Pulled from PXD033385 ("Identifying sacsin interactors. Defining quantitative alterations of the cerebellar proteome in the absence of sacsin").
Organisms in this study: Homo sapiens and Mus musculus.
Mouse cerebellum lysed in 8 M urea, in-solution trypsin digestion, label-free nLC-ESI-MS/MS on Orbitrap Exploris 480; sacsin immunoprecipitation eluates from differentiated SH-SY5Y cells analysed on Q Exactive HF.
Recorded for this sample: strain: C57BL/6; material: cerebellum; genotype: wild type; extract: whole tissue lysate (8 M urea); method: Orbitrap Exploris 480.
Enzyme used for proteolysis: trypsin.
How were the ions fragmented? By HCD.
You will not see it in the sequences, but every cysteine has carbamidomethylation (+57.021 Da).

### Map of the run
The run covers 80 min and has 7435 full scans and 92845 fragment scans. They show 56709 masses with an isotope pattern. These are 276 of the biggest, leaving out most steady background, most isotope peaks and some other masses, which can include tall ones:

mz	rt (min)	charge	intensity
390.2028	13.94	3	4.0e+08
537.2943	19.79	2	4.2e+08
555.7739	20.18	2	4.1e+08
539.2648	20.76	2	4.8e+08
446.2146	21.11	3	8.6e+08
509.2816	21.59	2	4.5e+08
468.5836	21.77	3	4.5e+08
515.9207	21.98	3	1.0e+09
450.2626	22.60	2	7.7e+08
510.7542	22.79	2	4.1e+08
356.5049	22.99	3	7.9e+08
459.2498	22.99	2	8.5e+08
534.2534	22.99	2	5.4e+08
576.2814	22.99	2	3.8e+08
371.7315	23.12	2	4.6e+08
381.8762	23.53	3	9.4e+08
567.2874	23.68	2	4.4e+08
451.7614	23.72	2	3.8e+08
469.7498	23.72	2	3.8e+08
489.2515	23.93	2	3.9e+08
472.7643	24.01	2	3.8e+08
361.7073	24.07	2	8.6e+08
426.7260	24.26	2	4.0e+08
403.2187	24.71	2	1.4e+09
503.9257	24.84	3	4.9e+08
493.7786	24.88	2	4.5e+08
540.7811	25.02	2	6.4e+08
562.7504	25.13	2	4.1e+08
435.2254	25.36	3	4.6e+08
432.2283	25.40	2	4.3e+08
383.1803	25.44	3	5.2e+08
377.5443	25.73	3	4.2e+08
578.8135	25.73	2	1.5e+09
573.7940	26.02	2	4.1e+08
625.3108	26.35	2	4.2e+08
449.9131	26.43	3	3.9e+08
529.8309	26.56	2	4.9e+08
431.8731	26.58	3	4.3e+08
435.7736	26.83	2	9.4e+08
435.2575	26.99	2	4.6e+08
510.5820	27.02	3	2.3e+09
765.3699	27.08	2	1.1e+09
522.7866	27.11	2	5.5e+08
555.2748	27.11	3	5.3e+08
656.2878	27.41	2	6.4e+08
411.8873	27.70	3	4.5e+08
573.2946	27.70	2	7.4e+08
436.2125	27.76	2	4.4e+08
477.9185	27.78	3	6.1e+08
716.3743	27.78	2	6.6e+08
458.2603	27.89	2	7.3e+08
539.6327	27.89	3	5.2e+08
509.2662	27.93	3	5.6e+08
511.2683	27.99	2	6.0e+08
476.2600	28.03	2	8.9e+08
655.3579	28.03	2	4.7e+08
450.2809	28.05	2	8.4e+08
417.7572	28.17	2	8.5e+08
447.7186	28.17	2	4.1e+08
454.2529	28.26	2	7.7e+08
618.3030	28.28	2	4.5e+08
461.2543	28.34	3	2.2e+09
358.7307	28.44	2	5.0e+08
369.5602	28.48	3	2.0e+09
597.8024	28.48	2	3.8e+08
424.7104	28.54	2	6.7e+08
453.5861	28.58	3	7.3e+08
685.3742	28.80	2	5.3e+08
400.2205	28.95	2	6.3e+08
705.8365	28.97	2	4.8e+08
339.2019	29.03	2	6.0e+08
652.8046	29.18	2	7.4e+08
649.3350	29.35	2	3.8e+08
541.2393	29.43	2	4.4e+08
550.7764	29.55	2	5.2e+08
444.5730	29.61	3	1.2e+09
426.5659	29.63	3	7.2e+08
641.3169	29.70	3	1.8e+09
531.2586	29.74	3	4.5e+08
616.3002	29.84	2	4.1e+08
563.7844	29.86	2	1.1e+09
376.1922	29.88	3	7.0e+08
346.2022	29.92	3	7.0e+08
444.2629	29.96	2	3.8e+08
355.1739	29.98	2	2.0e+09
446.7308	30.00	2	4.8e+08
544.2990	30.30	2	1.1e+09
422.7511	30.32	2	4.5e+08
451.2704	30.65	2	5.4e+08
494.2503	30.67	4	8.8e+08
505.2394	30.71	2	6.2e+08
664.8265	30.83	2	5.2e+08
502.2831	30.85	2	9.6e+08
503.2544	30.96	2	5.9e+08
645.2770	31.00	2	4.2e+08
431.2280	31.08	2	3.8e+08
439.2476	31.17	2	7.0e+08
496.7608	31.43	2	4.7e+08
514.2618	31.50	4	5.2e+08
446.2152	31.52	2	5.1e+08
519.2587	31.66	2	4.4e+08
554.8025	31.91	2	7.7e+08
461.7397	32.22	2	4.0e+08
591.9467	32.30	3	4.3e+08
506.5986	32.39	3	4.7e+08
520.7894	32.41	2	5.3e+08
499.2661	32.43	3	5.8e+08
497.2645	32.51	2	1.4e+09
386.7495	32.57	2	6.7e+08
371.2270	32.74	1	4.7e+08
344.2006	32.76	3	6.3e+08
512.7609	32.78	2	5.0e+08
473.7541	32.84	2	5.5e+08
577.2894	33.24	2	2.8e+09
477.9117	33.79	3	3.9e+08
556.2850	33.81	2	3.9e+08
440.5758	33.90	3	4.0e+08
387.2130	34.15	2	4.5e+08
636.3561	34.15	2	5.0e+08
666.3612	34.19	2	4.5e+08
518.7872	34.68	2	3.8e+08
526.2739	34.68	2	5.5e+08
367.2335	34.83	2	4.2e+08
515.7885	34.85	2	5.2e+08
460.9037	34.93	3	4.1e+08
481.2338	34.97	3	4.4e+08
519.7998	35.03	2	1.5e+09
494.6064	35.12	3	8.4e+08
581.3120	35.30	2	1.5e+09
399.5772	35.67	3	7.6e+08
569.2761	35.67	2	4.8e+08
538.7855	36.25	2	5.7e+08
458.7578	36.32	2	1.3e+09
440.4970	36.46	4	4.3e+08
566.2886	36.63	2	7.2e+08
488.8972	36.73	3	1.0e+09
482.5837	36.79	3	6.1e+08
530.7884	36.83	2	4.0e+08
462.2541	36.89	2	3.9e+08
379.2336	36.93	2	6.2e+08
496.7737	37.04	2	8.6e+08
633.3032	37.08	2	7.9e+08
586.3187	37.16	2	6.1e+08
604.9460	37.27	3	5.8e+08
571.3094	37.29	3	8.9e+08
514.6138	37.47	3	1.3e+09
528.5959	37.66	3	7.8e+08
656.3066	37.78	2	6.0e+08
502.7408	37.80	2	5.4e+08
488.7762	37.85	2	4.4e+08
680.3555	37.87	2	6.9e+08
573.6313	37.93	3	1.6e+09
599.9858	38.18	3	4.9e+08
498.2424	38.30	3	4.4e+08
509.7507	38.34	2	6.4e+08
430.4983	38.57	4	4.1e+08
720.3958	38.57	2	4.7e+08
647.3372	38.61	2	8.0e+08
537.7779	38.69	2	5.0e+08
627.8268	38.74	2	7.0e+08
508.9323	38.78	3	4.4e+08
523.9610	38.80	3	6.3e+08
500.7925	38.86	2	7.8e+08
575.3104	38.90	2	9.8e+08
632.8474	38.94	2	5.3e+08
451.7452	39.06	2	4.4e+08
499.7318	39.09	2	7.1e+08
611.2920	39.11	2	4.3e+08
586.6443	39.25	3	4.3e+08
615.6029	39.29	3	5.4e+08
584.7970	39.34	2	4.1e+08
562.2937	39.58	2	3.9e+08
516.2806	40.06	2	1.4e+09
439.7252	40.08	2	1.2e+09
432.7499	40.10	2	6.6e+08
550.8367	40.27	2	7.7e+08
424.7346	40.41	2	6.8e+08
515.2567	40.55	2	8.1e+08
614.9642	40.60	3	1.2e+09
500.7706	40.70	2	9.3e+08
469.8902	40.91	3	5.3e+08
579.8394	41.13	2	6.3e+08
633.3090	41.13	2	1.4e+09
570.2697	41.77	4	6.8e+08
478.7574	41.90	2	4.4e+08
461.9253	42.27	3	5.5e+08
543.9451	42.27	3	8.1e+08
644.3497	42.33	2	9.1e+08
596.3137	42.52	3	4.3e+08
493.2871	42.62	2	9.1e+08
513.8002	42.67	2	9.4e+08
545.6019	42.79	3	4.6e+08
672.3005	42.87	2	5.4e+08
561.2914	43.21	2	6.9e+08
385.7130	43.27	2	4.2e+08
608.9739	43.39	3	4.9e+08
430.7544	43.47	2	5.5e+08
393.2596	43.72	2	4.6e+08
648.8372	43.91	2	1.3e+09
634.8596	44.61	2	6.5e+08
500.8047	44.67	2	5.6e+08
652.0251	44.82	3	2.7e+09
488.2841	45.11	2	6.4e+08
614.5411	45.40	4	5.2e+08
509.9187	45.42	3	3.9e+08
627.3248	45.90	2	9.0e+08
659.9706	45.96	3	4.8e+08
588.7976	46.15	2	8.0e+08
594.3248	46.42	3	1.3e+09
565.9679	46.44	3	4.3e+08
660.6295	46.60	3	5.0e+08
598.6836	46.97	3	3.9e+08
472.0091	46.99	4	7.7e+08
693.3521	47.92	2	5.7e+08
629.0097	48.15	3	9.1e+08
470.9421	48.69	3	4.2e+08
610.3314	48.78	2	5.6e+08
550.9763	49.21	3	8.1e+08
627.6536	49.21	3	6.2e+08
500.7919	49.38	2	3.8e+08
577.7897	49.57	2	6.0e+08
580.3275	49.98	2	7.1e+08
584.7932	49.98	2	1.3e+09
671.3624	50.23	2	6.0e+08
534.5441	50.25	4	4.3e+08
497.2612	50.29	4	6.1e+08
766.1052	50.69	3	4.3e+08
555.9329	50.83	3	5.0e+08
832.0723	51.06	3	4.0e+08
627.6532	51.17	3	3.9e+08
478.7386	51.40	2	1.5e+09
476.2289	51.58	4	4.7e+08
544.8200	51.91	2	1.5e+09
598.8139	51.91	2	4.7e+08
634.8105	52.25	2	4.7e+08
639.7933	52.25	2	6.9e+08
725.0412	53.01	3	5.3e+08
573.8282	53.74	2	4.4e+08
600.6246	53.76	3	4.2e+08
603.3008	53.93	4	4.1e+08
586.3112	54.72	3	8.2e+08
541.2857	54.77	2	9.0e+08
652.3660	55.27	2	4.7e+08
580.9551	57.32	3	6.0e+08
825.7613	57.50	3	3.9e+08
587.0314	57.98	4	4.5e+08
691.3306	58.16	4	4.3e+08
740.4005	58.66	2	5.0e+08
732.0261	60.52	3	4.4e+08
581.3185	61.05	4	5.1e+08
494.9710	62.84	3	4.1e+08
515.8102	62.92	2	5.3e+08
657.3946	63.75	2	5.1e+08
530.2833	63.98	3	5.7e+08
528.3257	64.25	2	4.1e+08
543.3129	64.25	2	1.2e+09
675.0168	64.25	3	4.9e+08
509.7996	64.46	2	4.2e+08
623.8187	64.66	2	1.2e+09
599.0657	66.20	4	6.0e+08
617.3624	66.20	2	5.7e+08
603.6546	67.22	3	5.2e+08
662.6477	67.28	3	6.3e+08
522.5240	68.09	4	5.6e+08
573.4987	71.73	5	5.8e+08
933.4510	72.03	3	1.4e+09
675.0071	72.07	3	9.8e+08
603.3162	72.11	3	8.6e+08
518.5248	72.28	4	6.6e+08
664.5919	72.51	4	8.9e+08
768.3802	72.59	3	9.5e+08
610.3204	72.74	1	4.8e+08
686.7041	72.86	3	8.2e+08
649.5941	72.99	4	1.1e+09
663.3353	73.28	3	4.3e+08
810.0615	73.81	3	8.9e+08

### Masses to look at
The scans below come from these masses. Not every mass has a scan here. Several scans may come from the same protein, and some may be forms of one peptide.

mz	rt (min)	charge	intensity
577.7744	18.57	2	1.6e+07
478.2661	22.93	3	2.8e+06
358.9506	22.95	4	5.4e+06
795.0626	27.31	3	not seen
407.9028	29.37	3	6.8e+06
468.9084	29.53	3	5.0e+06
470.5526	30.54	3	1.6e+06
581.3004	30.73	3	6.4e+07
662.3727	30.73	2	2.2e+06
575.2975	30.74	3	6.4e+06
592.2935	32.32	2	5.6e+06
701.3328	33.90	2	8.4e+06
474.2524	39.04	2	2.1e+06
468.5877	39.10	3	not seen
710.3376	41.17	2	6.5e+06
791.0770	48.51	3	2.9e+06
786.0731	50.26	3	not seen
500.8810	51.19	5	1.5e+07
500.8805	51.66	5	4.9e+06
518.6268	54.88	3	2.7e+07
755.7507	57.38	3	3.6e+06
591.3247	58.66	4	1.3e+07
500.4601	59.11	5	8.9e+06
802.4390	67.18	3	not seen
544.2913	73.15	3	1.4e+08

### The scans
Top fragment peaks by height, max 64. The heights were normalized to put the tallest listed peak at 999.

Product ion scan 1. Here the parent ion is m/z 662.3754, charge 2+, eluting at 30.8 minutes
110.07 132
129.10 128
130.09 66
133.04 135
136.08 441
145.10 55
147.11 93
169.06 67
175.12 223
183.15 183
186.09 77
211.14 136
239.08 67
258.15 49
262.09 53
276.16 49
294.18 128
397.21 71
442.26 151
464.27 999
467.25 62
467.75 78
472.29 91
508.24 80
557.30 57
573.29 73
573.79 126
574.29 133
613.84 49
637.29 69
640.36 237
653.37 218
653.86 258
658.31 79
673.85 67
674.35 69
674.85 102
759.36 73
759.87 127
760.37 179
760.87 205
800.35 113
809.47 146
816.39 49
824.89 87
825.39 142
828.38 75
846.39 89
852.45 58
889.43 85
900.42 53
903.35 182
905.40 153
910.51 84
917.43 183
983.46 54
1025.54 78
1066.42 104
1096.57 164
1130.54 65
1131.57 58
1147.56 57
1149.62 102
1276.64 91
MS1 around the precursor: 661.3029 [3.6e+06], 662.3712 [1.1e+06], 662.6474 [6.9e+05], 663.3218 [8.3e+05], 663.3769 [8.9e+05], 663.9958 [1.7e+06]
Matches:
1) PLADTPTRPVTR: 70%
Fragment matches:
175.12	y1
183.15	a2
211.14	b2
397.21	b4
464.27	y8++
472.29	y4
557.30	y10++
613.84	y11++
653.37	prec-H2O++
653.86	prec-NH3++
809.47	y7-NH3
852.45	b8
910.51	y8-NH3
1025.54	y9-NH3
1096.57	y10-NH3
1149.62	b11

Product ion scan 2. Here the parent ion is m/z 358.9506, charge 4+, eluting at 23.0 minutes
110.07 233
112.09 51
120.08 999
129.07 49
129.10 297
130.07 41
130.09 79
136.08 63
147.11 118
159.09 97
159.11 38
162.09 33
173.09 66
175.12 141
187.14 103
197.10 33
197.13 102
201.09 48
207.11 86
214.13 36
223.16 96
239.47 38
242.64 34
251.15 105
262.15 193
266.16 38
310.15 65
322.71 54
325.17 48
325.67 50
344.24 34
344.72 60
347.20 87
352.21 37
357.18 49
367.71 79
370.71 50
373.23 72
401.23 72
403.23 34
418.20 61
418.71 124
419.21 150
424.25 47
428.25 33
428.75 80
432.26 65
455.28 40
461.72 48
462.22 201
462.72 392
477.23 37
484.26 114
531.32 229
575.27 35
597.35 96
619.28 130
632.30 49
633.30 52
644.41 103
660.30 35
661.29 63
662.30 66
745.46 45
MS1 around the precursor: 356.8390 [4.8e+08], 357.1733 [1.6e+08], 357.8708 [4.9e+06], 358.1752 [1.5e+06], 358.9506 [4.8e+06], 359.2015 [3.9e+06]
Matches:
1) VKAEMETLVREK: 90%
Fragment matches:
112.09	imm(R-NH3)
129.10	y1-H2O
130.09	y1-NH3
147.11	y1
322.71	y5++
373.23	y6++
428.25	b4
428.75	y7-H2O++
432.26	y3
531.32	y4
644.41	y5
745.46	y6

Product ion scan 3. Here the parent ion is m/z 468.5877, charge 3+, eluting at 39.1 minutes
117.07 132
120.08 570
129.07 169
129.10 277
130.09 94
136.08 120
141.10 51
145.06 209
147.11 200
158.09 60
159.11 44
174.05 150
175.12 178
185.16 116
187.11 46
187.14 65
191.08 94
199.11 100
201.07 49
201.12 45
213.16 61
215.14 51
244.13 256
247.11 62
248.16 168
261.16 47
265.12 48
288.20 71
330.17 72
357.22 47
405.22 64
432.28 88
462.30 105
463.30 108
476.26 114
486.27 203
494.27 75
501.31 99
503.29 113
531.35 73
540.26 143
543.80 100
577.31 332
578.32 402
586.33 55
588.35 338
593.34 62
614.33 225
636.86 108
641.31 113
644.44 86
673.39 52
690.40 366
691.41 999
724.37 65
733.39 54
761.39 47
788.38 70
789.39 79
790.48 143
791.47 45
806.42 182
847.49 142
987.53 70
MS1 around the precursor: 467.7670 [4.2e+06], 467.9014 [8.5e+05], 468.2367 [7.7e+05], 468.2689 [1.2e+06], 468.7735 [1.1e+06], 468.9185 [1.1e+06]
Matches:
1) MSVVWERGVVGGK: 90%
Fragment matches:
129.10	y1-H2O
130.09	y1-NH3
147.11	y1
187.11	y2-NH3
191.08	a2
201.07	b2-H2O
244.13	y3-NH3
261.16	y3
494.27	y9++
543.80	y10++
593.34	y11++
636.86	y12++
987.53	y9
Probably co-isolated: RISEQFTAM(ox)FR, 3+, precursor 467.90. Ions: y1 175.12, b3 357.22, b4 486.27, y4 540.26, b5 614.33, y5 641.31, b6 761.39

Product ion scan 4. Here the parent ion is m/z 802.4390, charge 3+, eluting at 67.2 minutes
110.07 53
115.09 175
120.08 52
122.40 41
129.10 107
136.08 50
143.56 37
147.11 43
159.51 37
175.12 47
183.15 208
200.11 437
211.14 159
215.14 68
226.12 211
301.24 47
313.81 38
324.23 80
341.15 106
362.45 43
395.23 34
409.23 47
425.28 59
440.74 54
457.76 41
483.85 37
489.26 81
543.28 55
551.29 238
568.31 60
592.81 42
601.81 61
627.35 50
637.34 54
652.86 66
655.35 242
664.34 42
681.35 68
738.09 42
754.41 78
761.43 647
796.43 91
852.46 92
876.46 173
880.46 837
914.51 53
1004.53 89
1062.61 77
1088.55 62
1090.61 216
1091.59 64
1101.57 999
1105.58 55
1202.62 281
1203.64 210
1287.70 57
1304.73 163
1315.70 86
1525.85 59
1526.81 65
Matches:
1) (carb)-RPGTLSPQPLLTPQDPAALSFR: 80%
Fragment matches:
120.08	imm(F)
175.12	y1
183.15	int(PL-CO)
200.11	b1
211.14	int(PL)
215.14	int(TL)
226.12	int(PQ)
324.23	int(PLL)
341.15	int(PQD)
409.23	y3
425.28	int(PLLT)
440.74	b8++
489.26	b9++
551.29	y10++
568.31	b5
592.81	y11-H2O++
601.81	y11++
637.34	b6-H2O
652.86	b12++
655.35	b6
754.41	y14-H2O++
761.43	y7
796.43	prec-H2O+++
852.46	a8
876.46	y8
880.46	b8
1004.53	y9
1062.61	a10
1090.61	b10
1101.57	y10
1202.62	y11
1287.70	b12-NH3
1304.73	b12
1315.70	y12
1525.85	y14

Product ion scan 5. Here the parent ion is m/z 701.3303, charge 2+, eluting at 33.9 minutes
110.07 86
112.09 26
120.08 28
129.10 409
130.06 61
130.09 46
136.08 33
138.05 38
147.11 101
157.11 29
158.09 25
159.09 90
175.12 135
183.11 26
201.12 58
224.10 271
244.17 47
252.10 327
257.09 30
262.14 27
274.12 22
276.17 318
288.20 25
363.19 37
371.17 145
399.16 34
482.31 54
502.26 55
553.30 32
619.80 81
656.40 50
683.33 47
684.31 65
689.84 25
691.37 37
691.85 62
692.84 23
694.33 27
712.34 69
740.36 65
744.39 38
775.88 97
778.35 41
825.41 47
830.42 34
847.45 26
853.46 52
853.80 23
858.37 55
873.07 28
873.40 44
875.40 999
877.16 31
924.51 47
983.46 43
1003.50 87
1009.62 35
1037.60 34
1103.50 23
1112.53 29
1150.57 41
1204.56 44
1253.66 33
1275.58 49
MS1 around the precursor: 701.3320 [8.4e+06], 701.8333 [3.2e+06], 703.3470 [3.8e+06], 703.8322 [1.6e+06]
Matches:
1) N(-nh3)GPFKPNYYRY: 40%
Fragment matches:
112.09	imm(R-NH3)
120.08	imm(F)
136.08	imm(Y)
224.10	a3
252.10	b3
371.17	a4
399.16	b4
694.33	int(PNYYR)
778.35	y5
858.37	y6-NH3
875.40	y6
1003.50	y7
1150.57	y8

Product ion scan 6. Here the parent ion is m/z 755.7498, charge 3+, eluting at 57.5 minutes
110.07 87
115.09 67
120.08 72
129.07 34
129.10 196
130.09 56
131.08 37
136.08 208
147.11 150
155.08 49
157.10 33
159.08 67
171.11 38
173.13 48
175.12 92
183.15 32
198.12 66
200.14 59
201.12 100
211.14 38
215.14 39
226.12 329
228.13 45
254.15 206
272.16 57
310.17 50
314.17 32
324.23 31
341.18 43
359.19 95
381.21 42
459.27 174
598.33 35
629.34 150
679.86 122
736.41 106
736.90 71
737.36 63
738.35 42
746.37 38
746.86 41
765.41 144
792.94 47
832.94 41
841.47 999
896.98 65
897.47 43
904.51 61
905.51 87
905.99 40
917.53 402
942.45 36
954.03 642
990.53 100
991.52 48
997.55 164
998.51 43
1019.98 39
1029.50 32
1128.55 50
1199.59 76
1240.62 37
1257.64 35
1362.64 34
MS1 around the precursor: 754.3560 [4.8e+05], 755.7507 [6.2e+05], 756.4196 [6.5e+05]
Matches:
1) GTLSPQPLLTPQDPAALSFRR: 99%
Fragment matches:
120.08	imm(F)
131.08	a2
159.08	b2
173.13	int(LS-CO)
175.12	y1
183.15	int(PL-CO)
198.12	int(PQ-CO)
201.12	int(LS)
211.14	int(PL)
215.14	int(TL)
226.12	int(PQ)
254.15	b3-H2O
272.16	b3
324.23	int(PLL)
341.18	b4-H2O
359.19	b4
459.27	y8++
629.34	y11++
679.86	y12++
736.41	y13++
841.47	y15++
896.98	y16-NH3++
905.51	y16++
917.53	y8
954.03	y17++
997.55	y18++

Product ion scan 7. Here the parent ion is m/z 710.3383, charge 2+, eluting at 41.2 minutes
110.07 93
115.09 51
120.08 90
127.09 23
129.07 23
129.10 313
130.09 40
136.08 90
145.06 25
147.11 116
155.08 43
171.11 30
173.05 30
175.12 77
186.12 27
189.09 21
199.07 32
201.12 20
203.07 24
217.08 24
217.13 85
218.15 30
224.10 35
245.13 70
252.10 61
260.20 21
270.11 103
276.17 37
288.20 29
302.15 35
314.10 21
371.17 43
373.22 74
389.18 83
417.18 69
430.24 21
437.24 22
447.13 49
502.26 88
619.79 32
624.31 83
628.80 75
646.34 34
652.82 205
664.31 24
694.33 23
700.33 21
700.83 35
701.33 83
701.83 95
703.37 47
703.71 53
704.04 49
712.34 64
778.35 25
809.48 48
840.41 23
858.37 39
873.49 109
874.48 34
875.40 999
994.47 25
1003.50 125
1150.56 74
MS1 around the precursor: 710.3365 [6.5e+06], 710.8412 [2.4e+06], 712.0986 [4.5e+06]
Matches:
1) N(deam)GPFKPNYYRY: 99%
Fragment matches:
120.08	imm(F)
127.09	int(GP-CO)
136.08	imm(Y)
145.06	a2
155.08	int(GP)
173.05	b2
217.13	int(PF-CO)
245.13	int(PF)
252.10	b3-H2O
270.11	b3
276.17	int(FK)
302.15	int(GPF)
373.22	int(PFK)
389.18	a4
417.18	b4
430.24	int(GPFK)
502.26	y7++
619.79	b10++
624.31	y9++
652.82	y10++
664.31	y4
694.33	int(PNYYR)
701.33	prec-H2O++
701.83	prec-NH3++
778.35	y5
858.37	y6-NH3
875.40	y6
1003.50	y7
1150.56	y8

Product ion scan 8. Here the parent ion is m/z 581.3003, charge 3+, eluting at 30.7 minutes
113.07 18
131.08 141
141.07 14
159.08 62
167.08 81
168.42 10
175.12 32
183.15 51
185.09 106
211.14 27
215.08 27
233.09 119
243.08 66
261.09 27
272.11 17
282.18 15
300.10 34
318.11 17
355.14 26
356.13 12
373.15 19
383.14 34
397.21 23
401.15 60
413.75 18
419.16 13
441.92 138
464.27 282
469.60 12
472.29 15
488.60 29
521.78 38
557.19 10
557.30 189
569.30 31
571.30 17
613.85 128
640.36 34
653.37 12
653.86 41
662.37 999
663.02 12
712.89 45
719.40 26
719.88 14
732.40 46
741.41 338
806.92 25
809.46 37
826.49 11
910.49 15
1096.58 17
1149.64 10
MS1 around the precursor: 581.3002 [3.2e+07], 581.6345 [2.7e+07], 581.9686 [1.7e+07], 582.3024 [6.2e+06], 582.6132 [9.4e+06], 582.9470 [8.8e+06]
Matches:
1) EMGTPLADTPTRPVTR: 99%
Fragment matches:
131.08	int(GT-CO)
141.07	int(GT-H2O)
159.08	int(GT)
175.12	y1
183.15	int(PL-CO)
211.14	int(PL)
233.09	a2
243.08	b2-H2O
261.09	b2
282.18	int(PLA)
300.10	b3-H2O
318.11	b3
397.21	int(PLAD)
401.15	b4-H2O
413.75	y7++
419.16	b4
464.27	y8++
472.29	y4
521.78	y9++
557.30	y10++
613.85	y11++
653.37	y12-H2O++
653.86	y12-NH3++
662.37	y12++
712.89	y13++
732.40	y14-H2O++
741.41	y14++
806.92	y15++
809.46	y7-NH3
826.49	y7
1096.58	y10-NH3

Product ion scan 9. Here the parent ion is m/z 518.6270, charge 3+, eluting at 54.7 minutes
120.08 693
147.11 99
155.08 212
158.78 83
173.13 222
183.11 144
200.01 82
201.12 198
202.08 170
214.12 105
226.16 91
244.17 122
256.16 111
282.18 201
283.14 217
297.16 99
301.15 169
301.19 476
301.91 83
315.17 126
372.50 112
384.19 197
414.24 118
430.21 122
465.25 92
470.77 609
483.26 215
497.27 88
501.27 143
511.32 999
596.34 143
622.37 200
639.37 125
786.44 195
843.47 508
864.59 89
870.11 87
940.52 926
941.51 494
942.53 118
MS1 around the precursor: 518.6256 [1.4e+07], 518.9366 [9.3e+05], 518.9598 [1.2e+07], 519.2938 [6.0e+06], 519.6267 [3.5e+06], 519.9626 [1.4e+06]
Matches:
1) VTVNSLPGFQPIGPK: 99%
Fragment matches:
120.08	imm(F)
147.11	y1
155.08	int(PG)
173.13	a2
183.11	b2-H2O
201.12	b2
202.08	int(NS)
214.12	int(VN)
226.16	y2-H2O
256.16	y5++
282.18	b3-H2O
283.14	int(VNS-H2O)
297.16	int(TVN-H2O)
301.15	int(VNS)
301.19	y3
315.17	int(TVN)
414.24	b4
430.21	int(PGFQ)
470.77	y9++
483.26	b5-H2O
501.27	b5
511.32	y5
596.34	b6-H2O
639.37	y6
786.44	y7
843.47	y8
940.52	y9

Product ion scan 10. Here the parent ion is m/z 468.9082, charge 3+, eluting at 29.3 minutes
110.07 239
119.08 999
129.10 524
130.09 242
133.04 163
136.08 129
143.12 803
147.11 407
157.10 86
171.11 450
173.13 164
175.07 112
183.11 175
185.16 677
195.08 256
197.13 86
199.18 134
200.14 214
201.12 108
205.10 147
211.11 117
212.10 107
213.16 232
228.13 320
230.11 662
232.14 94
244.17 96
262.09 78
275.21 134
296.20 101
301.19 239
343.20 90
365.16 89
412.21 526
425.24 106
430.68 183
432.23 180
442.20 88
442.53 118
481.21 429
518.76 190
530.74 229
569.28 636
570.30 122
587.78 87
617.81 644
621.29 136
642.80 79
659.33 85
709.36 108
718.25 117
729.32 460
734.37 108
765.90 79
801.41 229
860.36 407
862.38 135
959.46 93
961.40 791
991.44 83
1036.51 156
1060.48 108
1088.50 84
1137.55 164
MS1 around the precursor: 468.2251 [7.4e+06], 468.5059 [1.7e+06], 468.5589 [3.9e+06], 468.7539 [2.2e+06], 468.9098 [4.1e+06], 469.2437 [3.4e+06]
Matches:
1) AVPTDEARAFAEK: 90%
Fragment matches:
129.10	y1-H2O
130.09	y1-NH3
143.12	a2
147.11	y1
171.11	b2
412.21	y11+++
518.76	y9++
569.28	y10++
617.81	y11++
621.29	b12-NH3++
1036.51	y9
1137.55	y10

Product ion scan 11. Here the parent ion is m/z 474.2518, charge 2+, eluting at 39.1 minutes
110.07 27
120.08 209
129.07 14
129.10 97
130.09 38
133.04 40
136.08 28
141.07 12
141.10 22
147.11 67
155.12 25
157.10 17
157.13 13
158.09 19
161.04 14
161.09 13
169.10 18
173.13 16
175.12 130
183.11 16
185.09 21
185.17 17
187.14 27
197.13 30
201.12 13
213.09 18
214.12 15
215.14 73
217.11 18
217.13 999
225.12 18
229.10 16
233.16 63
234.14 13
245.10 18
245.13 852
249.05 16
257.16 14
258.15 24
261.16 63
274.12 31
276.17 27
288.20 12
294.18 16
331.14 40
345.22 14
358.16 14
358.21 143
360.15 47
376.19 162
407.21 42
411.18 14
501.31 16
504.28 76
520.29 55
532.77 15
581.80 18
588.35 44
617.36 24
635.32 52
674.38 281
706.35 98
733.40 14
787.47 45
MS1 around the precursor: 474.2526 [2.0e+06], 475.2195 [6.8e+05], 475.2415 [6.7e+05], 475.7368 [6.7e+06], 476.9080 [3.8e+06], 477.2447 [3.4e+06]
Matches:
1) CLGISLER: 99%
Fragment matches:
133.04	a1
158.09	y1-NH3
175.12	y1
274.12	b2
331.14	b3
504.28	y4
617.36	y5
674.38	y6
787.47	y7

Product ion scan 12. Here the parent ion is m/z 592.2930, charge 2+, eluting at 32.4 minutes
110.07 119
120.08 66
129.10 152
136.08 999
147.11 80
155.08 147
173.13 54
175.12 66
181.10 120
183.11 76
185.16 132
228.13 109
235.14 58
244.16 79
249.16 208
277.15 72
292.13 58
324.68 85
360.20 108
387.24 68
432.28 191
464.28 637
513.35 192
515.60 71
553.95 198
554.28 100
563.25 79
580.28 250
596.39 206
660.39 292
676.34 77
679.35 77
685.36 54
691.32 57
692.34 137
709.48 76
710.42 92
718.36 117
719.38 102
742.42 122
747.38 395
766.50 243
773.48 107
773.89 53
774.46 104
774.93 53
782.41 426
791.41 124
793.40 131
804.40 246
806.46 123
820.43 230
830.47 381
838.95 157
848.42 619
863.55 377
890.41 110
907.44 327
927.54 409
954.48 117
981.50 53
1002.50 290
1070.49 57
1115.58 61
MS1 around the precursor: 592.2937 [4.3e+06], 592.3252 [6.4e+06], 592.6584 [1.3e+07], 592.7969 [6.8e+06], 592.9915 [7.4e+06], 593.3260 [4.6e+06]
Matches: unassigned
Some peaks fit a peptide that may have been co-isolated: YQDRLATPGLM(ox)IRPK, 3+, precursor 592.33. Ions: y1 147.11, y2 244.16, b2 292.13, y4 513.35, y5 660.39, b5 676.34, b6 747.38, b7 848.42, y8 927.54, b9 1002.50, b10 1115.58

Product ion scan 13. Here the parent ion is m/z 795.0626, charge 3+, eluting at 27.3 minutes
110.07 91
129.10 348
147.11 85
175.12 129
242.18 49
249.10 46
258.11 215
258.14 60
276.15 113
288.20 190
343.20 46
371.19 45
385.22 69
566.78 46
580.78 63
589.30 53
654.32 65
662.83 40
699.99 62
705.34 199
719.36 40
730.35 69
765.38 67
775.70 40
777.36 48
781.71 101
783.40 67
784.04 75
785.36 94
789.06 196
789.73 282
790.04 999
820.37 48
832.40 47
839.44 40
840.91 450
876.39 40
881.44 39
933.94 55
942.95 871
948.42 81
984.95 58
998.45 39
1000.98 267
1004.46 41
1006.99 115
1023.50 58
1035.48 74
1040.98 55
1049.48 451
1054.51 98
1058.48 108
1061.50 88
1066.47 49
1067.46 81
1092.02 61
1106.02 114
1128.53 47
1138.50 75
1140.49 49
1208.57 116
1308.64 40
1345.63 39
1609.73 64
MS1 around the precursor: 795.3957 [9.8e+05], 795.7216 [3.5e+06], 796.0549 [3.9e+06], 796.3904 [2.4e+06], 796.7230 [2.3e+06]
Matches:
1) EGALKPVAVNREDQGLEADDEK: 90%
Fragment matches:
129.10	y1-H2O
147.11	y1
258.11	b3
258.14	y2-H2O
276.15	y2
343.20	a4
371.19	b4
789.06	prec-H2O+++
839.44	b16++
876.39	y8
933.94	y17-H2O++
942.95	y17++
1004.46	y9
1006.99	y18++
1054.51	b20++

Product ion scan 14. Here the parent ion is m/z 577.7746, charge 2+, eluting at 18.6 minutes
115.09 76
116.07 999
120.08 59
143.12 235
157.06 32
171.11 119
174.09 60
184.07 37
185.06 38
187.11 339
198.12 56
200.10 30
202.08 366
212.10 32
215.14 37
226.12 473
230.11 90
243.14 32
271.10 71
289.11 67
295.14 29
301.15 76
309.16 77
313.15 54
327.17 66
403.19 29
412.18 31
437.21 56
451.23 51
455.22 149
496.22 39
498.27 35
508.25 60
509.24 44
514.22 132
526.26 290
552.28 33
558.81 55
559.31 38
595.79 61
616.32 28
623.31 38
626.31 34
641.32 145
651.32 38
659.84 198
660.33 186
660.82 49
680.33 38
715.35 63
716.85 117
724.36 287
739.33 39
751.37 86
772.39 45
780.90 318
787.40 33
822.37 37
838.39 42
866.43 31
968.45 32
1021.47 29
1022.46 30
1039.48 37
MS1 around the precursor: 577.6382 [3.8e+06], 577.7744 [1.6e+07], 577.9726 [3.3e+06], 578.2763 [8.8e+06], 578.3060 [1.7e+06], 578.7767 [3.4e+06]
Matches:
1) NSSPQPQTQAP: 99%
Fragment matches:
116.07	y1
174.09	a2
184.07	b2-H2O
185.06	b2-NH3
187.11	y2
198.12	int(PQ-CO)
200.10	int(QA)
202.08	b2
212.10	int(QT-H2O)
226.12	int(PQ)
230.11	int(QT)
271.10	b3-H2O
289.11	b3
295.14	int(SPQ-H2O)
301.15	int(TQA)
309.16	int(PQT-H2O)
313.15	int(SPQ)
327.17	int(PQT)
451.23	int(PQPQ)
455.22	int(QPQT)
496.22	b5-H2O
514.22	b5
526.26	y5-H2O
552.28	int(PQPQT)
623.31	y6-H2O
641.32	y6
680.33	int(PQPQTQ)
739.33	b7
751.37	y7-H2O
822.37	b8-H2O
968.45	b9
1021.47	b10-H2O
1022.46	b10-NH3
1039.48	b10

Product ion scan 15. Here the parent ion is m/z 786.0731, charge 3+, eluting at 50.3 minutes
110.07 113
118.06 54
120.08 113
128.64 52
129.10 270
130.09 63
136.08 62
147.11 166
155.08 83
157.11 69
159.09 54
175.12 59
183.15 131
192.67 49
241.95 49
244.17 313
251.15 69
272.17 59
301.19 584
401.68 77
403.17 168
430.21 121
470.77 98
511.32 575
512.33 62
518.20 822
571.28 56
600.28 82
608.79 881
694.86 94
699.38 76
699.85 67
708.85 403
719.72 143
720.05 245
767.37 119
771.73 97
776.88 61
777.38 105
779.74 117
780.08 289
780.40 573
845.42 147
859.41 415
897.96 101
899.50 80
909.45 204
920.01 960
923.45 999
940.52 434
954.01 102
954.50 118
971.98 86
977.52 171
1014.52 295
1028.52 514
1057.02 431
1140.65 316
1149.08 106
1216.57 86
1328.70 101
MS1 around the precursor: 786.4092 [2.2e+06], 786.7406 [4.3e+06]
Against scan 9, the neutral mass is about 802.34 Da heavier. Recurring here: that scan's y1, y3, y5, y9 and y9++. Shifted by that mass: scan 9's b4 to 1216.57 (b10 here).
Matches:
1) RMDDQRVTVN(deam)SLPGFQPIGPK: 95%
Fragment matches:
120.08	imm(F)
129.10	y1-H2O
130.09	y1-NH3
147.11	y1
155.08	int(PG)
244.17	y2
301.19	y3
401.68	b6++
403.17	b3
430.21	int(PGFQ)
470.77	y9++
511.32	y5
518.20	b4
600.28	b10-NH3++
608.79	b10++
699.85	b12-H2O++
708.85	b12++
776.88	b14-H2O++
777.38	b14-NH3++
780.08	prec-H2O+++
780.40	prec-NH3+++
859.41	b15++
920.01	y17++
923.45	b16++
940.52	y9
971.98	b17++
977.52	y18++
1028.52	b18++
1057.02	b19++
1140.65	y11
1216.57	b10

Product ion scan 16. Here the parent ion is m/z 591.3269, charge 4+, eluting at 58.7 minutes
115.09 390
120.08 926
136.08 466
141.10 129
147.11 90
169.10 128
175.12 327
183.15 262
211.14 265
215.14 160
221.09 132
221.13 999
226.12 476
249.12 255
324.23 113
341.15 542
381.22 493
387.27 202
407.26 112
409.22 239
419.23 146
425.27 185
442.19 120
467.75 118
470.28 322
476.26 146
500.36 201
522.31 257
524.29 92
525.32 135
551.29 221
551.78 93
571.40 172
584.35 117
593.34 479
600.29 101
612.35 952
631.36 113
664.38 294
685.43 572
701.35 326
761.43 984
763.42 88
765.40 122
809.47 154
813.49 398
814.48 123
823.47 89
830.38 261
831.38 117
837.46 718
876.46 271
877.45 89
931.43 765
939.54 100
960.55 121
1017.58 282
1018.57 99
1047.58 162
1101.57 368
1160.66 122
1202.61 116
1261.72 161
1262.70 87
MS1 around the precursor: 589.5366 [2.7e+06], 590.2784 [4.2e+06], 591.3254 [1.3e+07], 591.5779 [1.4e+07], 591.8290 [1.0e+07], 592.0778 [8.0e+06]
Matches:
1) RPGTLSPQPLLTPQDPAALSFR: 99%
Fragment matches:
120.08	imm(F)
141.10	int(PA-CO)
169.10	int(PA)
175.12	y1
183.15	int(PL-CO)
211.14	int(PL)
215.14	int(TL)
226.12	int(PQ)
324.23	int(PLL)
341.15	int(PQD)
381.22	y7++
409.22	y3
419.23	b8++
425.27	int(PLLT)
467.75	b9++
522.31	y4
524.29	b10++
525.32	b5
551.29	y10++
593.34	y5
612.35	b6
631.36	b12++
664.38	y6
761.43	y7
763.42	y14++
837.46	b8
876.46	y8
1047.58	b10
1101.57	y10
1160.66	b11
1202.61	y11
1261.72	b12

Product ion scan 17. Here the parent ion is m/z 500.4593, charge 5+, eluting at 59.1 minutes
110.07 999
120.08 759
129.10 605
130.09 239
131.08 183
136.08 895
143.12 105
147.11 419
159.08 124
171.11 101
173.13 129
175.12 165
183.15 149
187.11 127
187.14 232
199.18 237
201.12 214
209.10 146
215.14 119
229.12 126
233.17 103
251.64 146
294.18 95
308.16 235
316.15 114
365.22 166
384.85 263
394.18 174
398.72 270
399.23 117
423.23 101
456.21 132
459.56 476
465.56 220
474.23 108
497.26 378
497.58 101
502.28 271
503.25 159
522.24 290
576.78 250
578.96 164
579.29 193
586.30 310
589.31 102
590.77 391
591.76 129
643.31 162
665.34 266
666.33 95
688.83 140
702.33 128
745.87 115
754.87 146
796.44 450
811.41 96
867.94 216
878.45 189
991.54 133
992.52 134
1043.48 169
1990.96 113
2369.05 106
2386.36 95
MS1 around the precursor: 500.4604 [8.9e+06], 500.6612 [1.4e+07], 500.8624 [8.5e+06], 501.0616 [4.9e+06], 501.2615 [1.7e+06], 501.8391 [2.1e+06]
Matches:
1) MRFAHIDGDHLTLLNVYHAFK: 99%
Fragment matches:
110.07	imm(H)
120.08	imm(F)
129.10	y1-H2O
130.09	y1-NH3
136.08	imm(Y)
147.11	y1
187.14	int(LT-CO)
201.12	int(ID-CO)
209.10	b3-H2O++
215.14	int(LT)
229.12	int(ID)
251.64	y4++
294.18	y2
365.22	y3
394.18	b10+++
456.21	b8-NH3++
465.56	b12+++
502.28	y4
503.25	b13+++
522.24	b9++
578.96	b15+++
579.29	b15+++ isotope
590.77	b10++
643.31	b5
665.34	y5
666.33	b17+++
688.83	b12-H2O++
745.87	b13-NH3++
867.94	b15++
878.45	y7
991.54	y8
1043.48	b9

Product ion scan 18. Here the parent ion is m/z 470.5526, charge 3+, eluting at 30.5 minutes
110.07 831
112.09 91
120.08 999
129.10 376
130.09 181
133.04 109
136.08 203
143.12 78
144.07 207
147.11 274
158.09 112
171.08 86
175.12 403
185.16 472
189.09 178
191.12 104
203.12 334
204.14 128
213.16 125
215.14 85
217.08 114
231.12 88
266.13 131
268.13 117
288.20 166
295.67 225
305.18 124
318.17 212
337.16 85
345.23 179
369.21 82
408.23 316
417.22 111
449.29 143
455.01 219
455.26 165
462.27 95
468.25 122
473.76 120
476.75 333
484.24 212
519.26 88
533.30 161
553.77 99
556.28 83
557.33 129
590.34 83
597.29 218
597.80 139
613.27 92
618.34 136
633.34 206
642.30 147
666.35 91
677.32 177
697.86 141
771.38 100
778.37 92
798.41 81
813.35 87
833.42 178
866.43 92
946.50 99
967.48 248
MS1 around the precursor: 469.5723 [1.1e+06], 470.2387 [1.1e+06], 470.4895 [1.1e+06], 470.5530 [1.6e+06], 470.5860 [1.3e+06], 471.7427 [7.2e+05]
Matches:
1) DTSCLAERWSGK: 99%
Fragment matches:
112.09	imm(R-NH3)
129.10	y1-H2O
130.09	y1-NH3
133.04	imm(C(cam))
147.11	y1
189.09	a2
204.14	y2
217.08	b2
417.22	y7++
473.76	y8++
553.77	y9++
597.29	y10++
633.34	y5
833.42	y7
946.50	y8

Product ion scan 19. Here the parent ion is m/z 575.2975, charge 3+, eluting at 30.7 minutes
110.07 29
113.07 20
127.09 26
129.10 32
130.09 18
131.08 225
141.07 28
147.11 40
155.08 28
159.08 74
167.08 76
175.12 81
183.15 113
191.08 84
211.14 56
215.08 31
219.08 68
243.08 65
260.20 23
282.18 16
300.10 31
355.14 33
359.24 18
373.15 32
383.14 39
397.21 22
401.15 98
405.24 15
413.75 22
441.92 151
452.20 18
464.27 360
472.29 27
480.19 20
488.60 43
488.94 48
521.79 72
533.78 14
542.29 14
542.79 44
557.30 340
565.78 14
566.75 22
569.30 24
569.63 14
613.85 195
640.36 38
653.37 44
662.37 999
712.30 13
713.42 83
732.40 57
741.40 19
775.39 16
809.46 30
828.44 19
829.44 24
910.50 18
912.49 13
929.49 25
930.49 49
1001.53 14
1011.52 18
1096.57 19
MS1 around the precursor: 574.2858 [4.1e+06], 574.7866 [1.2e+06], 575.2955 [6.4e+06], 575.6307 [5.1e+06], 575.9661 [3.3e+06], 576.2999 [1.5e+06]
Against scan 8, the neutral mass is about 18.01 Da lighter. The peaks in common include scan 8's y4, y7++, y8++, y9++, y10++, y11++, y12++ and y14++. Shifted by that mass: scan 8's b2 to 243.08, b3 to 300.10, b4 to 401.15.
Matches:
1) (pyro)-EMGTPLADTPTRPVTR: 70%
Fragment matches:
131.08	int(GT-CO)
141.07	int(GT-H2O)
159.08	int(GT)
175.12	y1
183.15	int(PL-CO)
211.14	int(PL)
215.08	a2
243.08	b2
282.18	int(PLA)
300.10	b3
373.15	a4
383.14	b4-H2O
397.21	int(PLAD)
401.15	b4
405.24	y7-NH3++
413.75	y7++
464.27	y8++
472.29	y4
480.19	b5-H2O
521.79	y9++
557.30	y10++
613.85	y11++
653.37	y12-H2O++
662.37	y12++
732.40	y14-H2O++
741.40	y14++
775.39	b15++
809.46	y7-NH3
910.50	y8-NH3
1096.57	y10-NH3

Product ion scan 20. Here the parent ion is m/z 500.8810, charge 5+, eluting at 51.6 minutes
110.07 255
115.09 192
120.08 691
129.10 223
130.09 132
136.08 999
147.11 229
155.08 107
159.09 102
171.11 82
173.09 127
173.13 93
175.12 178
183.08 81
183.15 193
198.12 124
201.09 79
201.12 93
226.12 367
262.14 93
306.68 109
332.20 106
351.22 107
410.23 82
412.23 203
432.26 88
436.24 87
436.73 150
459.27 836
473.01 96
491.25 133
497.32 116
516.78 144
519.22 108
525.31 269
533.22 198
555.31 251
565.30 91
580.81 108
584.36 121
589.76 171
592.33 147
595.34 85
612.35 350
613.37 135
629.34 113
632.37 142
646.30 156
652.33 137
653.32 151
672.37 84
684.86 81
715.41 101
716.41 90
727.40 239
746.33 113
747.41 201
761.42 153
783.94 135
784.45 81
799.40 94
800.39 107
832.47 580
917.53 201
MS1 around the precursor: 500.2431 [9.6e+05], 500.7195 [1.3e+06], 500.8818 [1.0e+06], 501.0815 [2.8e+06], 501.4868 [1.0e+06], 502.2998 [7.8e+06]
Relative to scan 16, the neutral mass is about 138.09 Da heavier. Recurring here: that scan's b5, b6 and y1. Shifted by that mass, divided by the ion's charge: scan 16's y14++ to 832.47 (y15++ here).
Matches:
1) RPGTLSPQPLLT(-h2o)PQDPAALSFRR: 85%
Fragment matches:
120.08	imm(F)
175.12	y1
306.68	b6++
410.23	b8-H2O++
412.23	b4
459.27	y8++
497.32	a5
516.78	y9++
525.31	b5
555.31	y15+++
580.81	y10++
612.35	b6
629.34	y11++
727.40	y13++
783.94	y14++
832.47	y15++
917.53	y8

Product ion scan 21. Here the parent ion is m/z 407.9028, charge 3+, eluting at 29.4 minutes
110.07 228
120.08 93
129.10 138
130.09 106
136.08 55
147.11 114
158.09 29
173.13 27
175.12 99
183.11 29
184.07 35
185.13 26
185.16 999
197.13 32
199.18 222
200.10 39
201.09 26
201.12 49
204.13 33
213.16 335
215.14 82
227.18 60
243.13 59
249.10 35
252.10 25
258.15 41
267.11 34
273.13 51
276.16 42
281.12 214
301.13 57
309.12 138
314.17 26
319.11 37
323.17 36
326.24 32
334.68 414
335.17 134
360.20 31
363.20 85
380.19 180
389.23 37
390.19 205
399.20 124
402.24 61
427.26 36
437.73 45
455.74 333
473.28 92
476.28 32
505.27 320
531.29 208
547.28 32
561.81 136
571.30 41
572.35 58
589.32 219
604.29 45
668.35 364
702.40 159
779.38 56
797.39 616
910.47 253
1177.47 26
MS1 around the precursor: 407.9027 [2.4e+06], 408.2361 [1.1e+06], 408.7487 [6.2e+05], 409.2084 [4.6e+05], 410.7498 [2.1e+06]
Matches:
1) VLVIEHENLR: 99%
Fragment matches:
110.07	imm(H)
158.09	y1-NH3
175.12	y1
185.16	a2
213.16	b2
215.14	int(IE-CO)
243.13	int(IE)
249.10	int(EH-H2O)
267.11	int(EH)
326.24	int(LVI)
334.68	y5++
380.19	int(IEH)
390.19	y6-H2O++
399.20	y6++
402.24	y3
455.74	y7++
505.27	y8++
531.29	y4
561.81	y9++
668.35	y5
779.38	y6-H2O
797.39	y6
910.47	y7

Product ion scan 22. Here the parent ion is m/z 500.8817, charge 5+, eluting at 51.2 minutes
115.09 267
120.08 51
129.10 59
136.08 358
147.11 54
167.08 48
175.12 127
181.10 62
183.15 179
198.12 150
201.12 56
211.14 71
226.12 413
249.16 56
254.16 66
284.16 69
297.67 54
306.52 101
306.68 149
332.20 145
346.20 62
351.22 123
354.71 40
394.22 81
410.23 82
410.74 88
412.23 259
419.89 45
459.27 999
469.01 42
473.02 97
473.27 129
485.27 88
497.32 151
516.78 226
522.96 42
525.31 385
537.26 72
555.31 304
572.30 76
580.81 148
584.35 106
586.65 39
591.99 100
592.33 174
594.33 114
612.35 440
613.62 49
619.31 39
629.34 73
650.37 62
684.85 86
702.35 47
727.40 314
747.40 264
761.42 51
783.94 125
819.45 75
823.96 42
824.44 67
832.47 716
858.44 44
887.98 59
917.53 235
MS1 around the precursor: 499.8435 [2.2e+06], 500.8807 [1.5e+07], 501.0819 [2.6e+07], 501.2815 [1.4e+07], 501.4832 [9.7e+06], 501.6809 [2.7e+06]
Matches: unassigned

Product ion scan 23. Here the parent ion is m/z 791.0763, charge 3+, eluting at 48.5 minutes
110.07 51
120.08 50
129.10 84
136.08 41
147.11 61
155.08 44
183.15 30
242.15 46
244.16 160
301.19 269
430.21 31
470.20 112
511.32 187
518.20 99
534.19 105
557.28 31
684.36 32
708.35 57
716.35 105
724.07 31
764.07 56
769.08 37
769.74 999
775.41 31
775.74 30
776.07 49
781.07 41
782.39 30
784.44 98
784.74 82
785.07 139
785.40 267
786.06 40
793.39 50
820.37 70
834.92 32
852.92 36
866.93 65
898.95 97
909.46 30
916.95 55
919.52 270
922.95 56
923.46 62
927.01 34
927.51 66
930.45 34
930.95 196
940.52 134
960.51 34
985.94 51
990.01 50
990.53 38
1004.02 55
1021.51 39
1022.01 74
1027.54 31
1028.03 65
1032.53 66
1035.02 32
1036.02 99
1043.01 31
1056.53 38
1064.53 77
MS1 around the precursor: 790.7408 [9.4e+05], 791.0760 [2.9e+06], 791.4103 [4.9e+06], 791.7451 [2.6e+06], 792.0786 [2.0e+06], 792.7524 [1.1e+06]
Compared with scan 15, this peptide measures about 15.01 Da heavier. The peaks in common include scan 15's y1, y2, y3, y5 and y9. Moved by the same mass, divided by the ion's charge: scan 15's b12++ to 716.35, b15++ to 866.93, b16++ to 930.95, b18++ to 1036.02, b19++ to 1064.53.
Matches:
1) RM(ox)DDQRVTVNSLPGFQPIGPK: 90%
Fragment matches:
120.08	imm(F)
129.10	y1-H2O
147.11	y1
244.16	y2
301.19	y3
430.21	int(PGFQ)
470.20	b4-CH4SO
511.32	y5
534.19	b4
716.35	b12++
769.74	prec-CH4SO+++
785.07	prec-H2O+++
785.40	prec-NH3+++
793.39	b14++
866.93	b15++
919.52	y17++
930.95	b16++
940.52	y9
1036.02	b18++
1064.53	b19++

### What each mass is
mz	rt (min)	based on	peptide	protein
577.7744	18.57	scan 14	NSSPQPQTQAP	Pcp2
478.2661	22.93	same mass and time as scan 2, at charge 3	VKAEMETLVREK	Dpysl5
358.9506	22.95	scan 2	VKAEMETLVREK	Dpysl5
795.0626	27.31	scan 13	EGALKPVAVNREDQGLEADDEK	Rabgap1l (or a close relative)
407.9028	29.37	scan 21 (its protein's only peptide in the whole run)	VLVIEHENLR	Gcc2 (rests on one peptide)
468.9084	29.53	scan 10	AVPTDEARAFAEK	Rab11b (or a close relative)
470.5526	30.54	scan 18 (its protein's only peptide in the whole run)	DTSCLAERWSGK	Cnpy3 (rests on one peptide)
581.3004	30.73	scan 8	EMGTPLADTPTRPVTR	Dpysl5
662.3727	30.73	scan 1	PLADTPTRPVTR (uncertain)	Dpysl5, if the peptide is right
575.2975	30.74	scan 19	(pyro)-EMGTPLADTPTRPVTR (uncertain)	Dpysl5, if the peptide is right
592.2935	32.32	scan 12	unknown	-
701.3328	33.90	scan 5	N(-nh3)GPFKPNYYRY (only a guess)	Ahcyl1 (or a close relative), if the peptide is right
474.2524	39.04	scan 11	CLGISLER	Galk2
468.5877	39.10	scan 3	MSVVWERGVVGGK	Dpysl5
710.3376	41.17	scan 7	N(deam)GPFKPNYYRY	Ahcyl1 (or a close relative)
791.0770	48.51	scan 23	RM(ox)DDQRVTVNSLPGFQPIGPK	Pcp2
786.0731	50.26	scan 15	RMDDQRVTVN(deam)SLPGFQPIGPK	Pcp2
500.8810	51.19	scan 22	unknown	-
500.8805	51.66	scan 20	RPGTLSPQPLLT(-h2o)PQDPAALSFRR	Pcp2
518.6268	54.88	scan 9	VTVNSLPGFQPIGPK	Pcp2
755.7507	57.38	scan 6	GTLSPQPLLTPQDPAALSFRR	Pcp2
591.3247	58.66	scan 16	RPGTLSPQPLLTPQDPAALSFR	Pcp2
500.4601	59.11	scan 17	MRFAHIDGDHLTLLNVYHAFK	Dhx15
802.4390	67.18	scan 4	(carb)-RPGTLSPQPLLTPQDPAALSFR (uncertain)	Pcp2, if the peptide is right
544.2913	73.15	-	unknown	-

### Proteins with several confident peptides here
- Scans 2, 3 and 8: 3 peptides of Dihydropyrimidinase-related protein 5 (Dpysl5, Q9EQF6). These scans cover residues 141-152, 355-367 and 506-521 of its 564 residues. Scans 1 and 19 may belong here too.
- Scans 6, 9, 14, 15, 16, 20 and 23: 6 peptides of Purkinje cell protein 2 (Pcp2, P12660). These scans cover residues 61-81 and 87-120 of its 120 residues. Scan 4 may belong here too.